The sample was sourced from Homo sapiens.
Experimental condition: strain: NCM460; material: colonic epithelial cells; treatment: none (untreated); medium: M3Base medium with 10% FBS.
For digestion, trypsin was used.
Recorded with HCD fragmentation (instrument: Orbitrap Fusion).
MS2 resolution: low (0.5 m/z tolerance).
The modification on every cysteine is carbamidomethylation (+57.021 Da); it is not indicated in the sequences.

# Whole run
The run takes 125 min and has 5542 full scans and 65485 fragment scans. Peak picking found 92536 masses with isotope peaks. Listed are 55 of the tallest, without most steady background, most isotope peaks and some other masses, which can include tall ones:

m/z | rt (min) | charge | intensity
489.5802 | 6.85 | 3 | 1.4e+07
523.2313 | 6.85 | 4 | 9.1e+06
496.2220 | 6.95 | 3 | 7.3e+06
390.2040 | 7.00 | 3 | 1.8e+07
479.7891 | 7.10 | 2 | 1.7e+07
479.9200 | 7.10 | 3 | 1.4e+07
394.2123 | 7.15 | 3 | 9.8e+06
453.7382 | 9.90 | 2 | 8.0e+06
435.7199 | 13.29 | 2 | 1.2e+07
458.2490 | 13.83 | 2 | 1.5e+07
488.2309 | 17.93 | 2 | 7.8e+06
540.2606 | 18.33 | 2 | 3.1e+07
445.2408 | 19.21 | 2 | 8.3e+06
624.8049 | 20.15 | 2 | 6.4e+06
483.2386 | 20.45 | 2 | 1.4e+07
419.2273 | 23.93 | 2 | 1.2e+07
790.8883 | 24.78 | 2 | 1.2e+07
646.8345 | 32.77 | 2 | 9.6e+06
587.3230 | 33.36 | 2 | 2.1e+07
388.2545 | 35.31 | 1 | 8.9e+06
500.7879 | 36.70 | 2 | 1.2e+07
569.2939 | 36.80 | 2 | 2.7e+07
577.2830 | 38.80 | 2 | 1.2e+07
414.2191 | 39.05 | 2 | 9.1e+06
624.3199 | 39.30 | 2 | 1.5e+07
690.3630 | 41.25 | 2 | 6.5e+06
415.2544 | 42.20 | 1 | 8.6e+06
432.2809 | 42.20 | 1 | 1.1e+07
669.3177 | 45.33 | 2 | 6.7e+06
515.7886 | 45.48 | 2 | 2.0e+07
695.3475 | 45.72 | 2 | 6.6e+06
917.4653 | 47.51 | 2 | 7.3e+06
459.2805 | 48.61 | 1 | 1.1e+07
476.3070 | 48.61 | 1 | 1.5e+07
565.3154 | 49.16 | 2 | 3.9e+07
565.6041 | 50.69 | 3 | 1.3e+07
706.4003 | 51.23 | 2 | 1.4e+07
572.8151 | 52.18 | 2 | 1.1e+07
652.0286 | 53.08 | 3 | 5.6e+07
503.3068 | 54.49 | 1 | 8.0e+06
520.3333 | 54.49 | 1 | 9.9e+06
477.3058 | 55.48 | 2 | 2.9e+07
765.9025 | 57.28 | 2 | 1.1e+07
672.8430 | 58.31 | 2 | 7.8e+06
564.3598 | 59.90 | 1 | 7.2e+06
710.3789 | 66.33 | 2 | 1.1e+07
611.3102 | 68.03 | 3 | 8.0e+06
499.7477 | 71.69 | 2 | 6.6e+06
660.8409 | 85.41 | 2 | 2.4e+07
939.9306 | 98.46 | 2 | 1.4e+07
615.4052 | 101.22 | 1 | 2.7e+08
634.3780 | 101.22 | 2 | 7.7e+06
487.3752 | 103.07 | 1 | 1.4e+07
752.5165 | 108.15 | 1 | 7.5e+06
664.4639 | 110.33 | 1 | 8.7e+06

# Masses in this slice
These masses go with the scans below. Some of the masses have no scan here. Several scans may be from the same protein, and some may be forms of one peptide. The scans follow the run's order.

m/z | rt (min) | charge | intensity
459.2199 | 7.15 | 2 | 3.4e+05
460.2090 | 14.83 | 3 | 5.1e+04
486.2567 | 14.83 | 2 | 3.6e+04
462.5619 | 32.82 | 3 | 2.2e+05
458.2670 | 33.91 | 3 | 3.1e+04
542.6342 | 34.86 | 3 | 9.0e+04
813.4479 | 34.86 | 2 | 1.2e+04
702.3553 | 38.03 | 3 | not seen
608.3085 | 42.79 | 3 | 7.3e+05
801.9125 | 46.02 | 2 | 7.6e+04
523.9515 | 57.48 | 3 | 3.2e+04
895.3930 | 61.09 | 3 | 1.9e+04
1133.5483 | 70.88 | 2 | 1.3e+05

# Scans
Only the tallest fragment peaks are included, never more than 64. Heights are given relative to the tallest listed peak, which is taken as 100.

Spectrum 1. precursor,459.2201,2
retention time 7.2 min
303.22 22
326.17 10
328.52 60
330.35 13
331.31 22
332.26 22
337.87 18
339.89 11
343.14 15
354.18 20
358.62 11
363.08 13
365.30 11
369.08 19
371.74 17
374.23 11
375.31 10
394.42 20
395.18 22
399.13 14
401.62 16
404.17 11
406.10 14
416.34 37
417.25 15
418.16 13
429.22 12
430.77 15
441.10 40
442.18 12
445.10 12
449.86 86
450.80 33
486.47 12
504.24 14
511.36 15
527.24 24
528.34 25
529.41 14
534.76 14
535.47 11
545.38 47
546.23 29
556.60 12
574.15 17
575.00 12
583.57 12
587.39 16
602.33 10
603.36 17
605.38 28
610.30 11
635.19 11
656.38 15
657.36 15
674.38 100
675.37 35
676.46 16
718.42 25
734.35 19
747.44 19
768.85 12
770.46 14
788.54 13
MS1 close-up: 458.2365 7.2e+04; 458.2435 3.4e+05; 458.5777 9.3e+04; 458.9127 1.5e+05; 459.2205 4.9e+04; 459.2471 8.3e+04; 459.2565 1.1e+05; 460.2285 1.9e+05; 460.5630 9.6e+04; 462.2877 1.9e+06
Best candidate: QNESSQPK
Reliability: 95%
Source protein: Proliferation marker protein Ki-67 (MKI67, P46013)
Explained peaks: 674.38 b6+ | 441.10 b4-H2O+ | 354.18 b3-H2O+ or y3-H2O+ | 449.86 prec-H2O++

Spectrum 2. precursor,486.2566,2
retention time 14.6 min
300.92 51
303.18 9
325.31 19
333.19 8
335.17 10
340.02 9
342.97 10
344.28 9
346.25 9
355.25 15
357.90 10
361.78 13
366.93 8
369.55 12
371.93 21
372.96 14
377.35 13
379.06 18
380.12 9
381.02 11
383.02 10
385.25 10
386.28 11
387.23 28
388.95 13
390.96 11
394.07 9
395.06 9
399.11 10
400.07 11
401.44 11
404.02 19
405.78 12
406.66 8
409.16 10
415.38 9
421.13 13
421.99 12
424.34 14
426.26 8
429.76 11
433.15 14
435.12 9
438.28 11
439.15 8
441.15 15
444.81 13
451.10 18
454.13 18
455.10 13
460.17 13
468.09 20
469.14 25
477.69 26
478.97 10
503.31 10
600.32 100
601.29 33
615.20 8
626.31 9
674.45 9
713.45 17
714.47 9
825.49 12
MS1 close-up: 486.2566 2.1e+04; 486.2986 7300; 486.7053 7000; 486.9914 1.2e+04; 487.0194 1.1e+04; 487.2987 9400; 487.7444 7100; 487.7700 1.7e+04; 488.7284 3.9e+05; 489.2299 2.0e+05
Best candidate: EEIPVQEK
Reliability: 99%
Source protein: RAD51-associated protein 1 (RAD51AP1, Q96B01)
Explained peaks: 404.02 y3+ | 503.31 y4+ | 600.32 y5+ | 300.92 y5++ | 713.45 y6+ | 469.14 b4+ | 451.10 b4-H2O+ | 601.29 y5+ isotope | 714.47 y6+ isotope

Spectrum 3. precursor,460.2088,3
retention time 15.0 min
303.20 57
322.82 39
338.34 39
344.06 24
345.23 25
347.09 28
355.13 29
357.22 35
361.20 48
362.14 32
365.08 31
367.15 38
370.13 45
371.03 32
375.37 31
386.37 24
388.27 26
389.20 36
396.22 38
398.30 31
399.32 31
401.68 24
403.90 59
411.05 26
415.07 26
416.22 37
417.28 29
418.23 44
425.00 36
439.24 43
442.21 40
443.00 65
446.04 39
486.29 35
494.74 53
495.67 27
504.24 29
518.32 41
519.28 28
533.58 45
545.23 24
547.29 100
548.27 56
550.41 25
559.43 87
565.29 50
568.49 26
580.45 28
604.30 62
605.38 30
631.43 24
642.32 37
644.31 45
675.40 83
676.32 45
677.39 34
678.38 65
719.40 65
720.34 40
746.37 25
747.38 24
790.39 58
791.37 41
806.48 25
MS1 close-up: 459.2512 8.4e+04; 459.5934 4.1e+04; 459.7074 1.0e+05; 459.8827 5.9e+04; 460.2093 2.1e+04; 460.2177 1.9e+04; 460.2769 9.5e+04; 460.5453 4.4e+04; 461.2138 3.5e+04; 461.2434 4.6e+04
Best candidate: CTPAAAMADVSER
Reliability: 85%
Other contenders: other (prob. 15%)
Source protein: Isoform Long of Mitoregulin (MTLN, Q8NCU8-1)
Explained peaks: 559.43 y11++ | 494.74 b10++ | 550.41 y11-H2O++

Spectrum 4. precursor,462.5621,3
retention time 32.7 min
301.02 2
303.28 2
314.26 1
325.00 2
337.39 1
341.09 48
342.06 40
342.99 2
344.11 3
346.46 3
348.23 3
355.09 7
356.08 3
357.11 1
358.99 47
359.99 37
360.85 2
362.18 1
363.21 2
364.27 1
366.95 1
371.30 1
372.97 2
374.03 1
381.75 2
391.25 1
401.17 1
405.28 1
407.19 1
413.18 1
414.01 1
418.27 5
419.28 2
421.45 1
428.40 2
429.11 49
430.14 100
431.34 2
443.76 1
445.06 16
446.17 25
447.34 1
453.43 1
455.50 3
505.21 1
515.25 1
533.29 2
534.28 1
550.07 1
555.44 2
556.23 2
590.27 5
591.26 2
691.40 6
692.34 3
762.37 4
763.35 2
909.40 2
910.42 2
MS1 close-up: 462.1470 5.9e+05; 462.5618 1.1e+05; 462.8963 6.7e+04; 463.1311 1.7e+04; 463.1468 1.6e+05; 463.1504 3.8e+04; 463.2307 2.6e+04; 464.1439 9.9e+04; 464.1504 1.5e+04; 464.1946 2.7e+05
Best candidate: not identified

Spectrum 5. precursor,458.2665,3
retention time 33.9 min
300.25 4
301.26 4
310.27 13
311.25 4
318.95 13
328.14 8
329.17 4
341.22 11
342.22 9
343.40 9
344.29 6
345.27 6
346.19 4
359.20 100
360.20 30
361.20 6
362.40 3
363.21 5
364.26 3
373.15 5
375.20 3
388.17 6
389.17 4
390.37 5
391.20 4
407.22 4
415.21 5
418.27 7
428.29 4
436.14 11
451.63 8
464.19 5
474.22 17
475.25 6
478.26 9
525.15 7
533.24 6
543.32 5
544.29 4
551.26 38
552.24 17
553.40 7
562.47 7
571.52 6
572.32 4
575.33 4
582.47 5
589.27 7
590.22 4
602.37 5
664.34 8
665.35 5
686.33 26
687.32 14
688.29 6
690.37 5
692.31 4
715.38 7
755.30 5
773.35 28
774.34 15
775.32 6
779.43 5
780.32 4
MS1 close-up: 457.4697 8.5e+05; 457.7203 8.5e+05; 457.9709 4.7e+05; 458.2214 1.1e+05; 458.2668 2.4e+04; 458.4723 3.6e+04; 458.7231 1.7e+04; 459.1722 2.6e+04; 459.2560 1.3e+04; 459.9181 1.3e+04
Best candidate: NFVLVLSPGALDK
Reliability: 85%
Other contenders: other (prob. 15%)
Source protein: NAD(+) hydrolase SARM1 (SARM1, Q6SZW1)
Explained peaks: 375.20 y3+ | 474.22 b4+ | 686.33 b6+ | 773.35 b7+ | 436.14 b8++ | 475.25 b4+ isotope | 774.34 b7+ isotope

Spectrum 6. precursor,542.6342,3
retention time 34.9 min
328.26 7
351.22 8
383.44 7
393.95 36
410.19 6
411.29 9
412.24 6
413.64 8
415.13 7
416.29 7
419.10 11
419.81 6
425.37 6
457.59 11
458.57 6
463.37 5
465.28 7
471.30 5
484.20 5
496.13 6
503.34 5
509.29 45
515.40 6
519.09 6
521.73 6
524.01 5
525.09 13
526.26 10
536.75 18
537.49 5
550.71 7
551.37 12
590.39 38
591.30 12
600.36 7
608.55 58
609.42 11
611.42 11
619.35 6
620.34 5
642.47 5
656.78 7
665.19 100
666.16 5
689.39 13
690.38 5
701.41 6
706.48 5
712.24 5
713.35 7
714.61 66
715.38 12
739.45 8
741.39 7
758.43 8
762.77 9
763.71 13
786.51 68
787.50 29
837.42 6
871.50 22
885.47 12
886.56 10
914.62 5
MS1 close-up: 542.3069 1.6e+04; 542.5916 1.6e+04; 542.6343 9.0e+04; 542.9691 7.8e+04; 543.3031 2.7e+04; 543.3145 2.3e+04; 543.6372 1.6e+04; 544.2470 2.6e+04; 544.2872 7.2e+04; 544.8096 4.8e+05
Best candidate: TPVIDADKPVSSQLR
Reliability: 99%
Source protein: Cytoplasmic dynein 1 heavy chain 1 (DYNC1H1, Q14204)
Explained peaks: 416.29 y3+ | 503.34 y4+ | 590.39 y5+ | 689.39 y6+ | 786.51 y7+ | 393.95 y7++ | 914.62 y8+ | 515.40 y9++ | 608.55 y11++ | 665.19 y12++ | 714.61 y13++ | 762.77 y14++ | 509.29 y14+++ | 411.29 b4+ | 536.75 prec-H2O+++ | 591.30 y5+ isotope | 690.38 y6+ isotope | 787.50 y7+ isotope

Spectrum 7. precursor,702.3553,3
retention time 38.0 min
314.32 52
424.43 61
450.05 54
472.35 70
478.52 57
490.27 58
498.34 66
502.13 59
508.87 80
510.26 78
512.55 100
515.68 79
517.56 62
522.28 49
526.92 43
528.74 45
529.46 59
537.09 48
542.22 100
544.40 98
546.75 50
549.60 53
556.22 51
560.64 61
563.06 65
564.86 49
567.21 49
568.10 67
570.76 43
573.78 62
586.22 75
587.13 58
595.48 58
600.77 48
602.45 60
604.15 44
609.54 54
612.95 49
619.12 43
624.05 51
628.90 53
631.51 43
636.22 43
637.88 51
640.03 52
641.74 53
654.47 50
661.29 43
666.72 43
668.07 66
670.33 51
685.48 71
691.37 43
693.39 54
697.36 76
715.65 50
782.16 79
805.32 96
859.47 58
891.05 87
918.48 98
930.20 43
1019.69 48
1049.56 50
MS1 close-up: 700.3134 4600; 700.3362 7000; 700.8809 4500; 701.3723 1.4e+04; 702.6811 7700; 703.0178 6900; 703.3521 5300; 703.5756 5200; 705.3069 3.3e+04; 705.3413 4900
Best candidate: RPSPAAPDGAPASGTSEPGRAR
Reliability: 90%
Source protein: Matrilin-3 (MATN3, O15232)
Explained peaks: 556.22 y5+ | 685.48 y6+ | 628.90 y13++

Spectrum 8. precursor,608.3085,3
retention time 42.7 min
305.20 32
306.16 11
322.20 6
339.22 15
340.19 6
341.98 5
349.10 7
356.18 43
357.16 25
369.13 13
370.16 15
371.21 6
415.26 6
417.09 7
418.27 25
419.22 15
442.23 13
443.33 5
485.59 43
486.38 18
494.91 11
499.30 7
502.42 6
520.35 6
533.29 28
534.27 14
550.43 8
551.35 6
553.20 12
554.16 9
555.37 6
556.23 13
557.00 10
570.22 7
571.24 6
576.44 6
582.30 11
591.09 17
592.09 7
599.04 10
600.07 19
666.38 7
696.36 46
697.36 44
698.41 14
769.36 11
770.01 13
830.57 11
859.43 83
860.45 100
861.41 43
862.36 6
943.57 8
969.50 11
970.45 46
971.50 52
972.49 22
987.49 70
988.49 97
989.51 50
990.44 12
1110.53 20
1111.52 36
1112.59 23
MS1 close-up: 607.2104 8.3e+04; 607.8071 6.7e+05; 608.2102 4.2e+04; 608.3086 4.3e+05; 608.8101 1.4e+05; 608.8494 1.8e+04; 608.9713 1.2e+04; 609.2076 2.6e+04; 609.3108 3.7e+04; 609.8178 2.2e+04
Best candidate: GELGRFPPEESPPAPSR
Reliability: 50%
Other contenders: other (prob. 50%)
Source protein: Beta-3 adrenergic receptor (ADRB3, P13945), if the peptide is right
Explained peaks: 356.18 y7++ | 969.50 y9+ | 485.59 y9++ | 582.30 y11++ | 339.22 b4-H2O+

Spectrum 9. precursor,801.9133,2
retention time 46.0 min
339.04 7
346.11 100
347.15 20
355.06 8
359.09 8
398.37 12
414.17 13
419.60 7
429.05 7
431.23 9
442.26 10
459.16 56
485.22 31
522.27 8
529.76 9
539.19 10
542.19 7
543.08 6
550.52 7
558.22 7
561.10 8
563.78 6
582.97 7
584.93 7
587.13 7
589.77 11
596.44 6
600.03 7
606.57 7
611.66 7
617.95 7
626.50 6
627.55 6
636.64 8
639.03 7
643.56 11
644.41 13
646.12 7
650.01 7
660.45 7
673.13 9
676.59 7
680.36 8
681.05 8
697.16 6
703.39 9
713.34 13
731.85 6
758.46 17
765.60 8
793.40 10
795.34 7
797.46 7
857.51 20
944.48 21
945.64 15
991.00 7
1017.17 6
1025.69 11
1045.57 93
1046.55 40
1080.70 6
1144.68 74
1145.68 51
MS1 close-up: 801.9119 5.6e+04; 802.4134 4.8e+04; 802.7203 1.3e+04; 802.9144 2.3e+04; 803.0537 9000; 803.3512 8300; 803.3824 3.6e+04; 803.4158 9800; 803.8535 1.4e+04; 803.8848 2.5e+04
Best candidate: CNALVTSVDSAPAAVK
Reliability: 99%
Source protein: RAD51-associated protein 1 (RAD51AP1, Q96B01)
Explained peaks: 485.22 y5+ | 643.56 y7+ | 758.46 y8+ | 857.51 y9+ | 944.48 y10+ | 1045.57 y11+ | 1144.68 y12+ | 346.11 b3+ | 459.16 b4+ | 558.22 b5+ | 442.26 b4-NH3+ | 431.23 a4+ | 945.64 y10+ isotope | 1046.55 y11+ isotope | 1145.68 y12+ isotope

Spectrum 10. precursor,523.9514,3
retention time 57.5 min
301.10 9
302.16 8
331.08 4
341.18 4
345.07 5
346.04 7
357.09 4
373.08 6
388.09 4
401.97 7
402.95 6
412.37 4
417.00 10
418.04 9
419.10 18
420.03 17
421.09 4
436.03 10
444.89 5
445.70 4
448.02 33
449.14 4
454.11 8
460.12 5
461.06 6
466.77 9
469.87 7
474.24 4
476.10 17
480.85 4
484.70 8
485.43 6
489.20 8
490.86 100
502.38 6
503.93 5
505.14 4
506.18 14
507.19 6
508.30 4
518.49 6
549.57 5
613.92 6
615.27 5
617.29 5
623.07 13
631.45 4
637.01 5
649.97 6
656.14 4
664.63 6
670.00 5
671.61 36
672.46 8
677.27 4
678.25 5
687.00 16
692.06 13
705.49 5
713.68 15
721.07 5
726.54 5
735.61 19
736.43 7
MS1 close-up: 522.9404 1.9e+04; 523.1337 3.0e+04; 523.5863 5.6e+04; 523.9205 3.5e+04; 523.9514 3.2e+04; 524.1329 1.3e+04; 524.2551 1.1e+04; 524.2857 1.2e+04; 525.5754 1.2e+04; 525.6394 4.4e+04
Best candidate: KITRTSFLDDAFR
Reliability: 95%
Source protein: Cytoplasmic dynein 1 heavy chain 1 (DYNC1H1, Q14204)
Explained peaks: 623.07 y5+ | 417.00 b11+++

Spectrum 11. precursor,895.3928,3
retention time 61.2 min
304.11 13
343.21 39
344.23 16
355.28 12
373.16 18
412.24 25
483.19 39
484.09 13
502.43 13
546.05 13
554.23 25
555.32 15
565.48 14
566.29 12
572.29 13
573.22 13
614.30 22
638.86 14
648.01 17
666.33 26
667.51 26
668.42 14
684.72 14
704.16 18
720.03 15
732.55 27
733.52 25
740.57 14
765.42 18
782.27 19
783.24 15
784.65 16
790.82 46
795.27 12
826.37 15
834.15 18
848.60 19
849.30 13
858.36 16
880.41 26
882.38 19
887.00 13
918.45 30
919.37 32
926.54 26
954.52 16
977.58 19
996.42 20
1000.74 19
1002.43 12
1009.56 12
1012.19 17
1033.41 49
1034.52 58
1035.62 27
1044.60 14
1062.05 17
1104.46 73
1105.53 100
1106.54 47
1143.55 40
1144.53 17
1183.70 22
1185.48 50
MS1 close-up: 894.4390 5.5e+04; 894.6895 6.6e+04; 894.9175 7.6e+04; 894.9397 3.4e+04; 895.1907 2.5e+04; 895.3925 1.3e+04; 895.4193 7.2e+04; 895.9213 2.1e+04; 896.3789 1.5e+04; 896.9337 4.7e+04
Best candidate: EEGGSTGSAGSDSSTSGSGGAQQRELER
Reliability: 90%
Source protein: DEP domain-containing mTOR-interacting protein (DEPTOR, Q8TB45)
Explained peaks: 304.11 y2+ | 1143.55 y10+ | 782.27 y15++ | 926.54 y18++ | 1185.48 y25++ | 373.16 b4+ | 790.82 b19-H2O++ or y25+++ | 1144.53 y10+ isotope

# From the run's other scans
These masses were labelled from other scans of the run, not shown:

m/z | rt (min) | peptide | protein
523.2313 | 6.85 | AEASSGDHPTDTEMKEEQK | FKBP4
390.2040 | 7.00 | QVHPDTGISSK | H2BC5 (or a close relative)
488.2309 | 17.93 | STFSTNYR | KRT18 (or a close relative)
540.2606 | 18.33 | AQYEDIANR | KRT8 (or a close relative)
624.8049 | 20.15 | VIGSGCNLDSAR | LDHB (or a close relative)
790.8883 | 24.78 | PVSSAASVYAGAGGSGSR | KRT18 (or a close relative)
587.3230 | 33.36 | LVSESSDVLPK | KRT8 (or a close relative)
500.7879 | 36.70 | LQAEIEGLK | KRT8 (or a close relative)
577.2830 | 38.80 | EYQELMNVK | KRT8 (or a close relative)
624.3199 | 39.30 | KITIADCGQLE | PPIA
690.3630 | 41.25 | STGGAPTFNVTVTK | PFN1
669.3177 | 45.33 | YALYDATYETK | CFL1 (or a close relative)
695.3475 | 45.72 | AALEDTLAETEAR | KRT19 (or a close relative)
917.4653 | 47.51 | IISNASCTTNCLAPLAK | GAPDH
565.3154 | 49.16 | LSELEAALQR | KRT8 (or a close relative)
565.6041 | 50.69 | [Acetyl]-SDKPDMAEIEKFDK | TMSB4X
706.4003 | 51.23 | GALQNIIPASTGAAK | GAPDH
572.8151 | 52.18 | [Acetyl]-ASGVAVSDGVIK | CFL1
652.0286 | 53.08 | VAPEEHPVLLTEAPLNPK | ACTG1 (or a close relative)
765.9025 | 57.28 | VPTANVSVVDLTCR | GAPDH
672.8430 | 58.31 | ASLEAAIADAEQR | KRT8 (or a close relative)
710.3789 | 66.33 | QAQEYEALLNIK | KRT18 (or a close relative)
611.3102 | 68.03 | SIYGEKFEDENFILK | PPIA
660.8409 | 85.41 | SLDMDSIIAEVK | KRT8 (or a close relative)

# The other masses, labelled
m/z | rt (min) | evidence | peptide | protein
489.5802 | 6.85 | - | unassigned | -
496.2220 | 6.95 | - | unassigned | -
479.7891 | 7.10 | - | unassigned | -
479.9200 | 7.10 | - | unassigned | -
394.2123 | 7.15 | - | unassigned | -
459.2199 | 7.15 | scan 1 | QNESSQPK | MKI67
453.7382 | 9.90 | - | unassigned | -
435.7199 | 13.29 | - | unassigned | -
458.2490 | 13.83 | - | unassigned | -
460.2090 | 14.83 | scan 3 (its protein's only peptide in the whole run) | CTPAAAMADVSER | MTLN (rests on one peptide)
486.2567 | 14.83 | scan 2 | EEIPVQEK | RAD51AP1
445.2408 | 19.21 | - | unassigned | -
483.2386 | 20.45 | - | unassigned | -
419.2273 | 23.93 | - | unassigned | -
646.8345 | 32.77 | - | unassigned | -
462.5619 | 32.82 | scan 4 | unassigned | -
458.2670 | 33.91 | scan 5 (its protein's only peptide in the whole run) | NFVLVLSPGALDK | SARM1 (rests on one peptide)
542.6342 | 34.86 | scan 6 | TPVIDADKPVSSQLR | DYNC1H1
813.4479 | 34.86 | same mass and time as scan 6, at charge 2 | TPVIDADKPVSSQLR | DYNC1H1
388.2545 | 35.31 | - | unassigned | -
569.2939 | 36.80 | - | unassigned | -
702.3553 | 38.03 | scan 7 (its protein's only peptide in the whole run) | RPSPAAPDGAPASGTSEPGRAR | MATN3 (rests on one peptide)
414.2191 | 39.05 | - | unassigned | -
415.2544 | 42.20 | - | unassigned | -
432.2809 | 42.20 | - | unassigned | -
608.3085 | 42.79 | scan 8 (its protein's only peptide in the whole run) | GELGRFPPEESPPAPSR (uncertain) | ADRB3, if the peptide is right (rests on one peptide)
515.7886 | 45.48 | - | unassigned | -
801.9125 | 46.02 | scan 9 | CNALVTSVDSAPAAVK | RAD51AP1
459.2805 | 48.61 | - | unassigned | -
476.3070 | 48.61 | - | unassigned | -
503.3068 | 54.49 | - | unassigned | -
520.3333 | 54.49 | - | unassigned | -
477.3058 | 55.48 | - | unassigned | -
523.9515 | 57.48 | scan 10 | KITRTSFLDDAFR | DYNC1H1
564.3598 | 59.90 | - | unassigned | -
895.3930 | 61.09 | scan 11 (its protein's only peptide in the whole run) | EEGGSTGSAGSDSSTSGSGGAQQRELER | DEPTOR (rests on one peptide)
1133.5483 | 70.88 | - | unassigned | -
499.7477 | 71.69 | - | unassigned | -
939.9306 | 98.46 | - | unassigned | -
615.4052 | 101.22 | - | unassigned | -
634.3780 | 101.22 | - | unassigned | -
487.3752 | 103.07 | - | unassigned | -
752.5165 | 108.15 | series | probably an ethoxylated polymer, one of a series with steps of C2H4O | -
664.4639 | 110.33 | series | probably an ethoxylated polymer, one of a series with steps of C2H4O | -

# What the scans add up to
- Scans 2 and 9: 2 peptides of RAD51-associated protein 1 (RAD51AP1, Q96B01). These scans cover residues 58-65 and 254-269 of its 352 residues.
- Scans 6 and 10: 2 peptides of Cytoplasmic dynein 1 heavy chain 1 (DYNC1H1, Q14204). These scans cover residues 122-136 and 3608-3620 of its 4646 residues.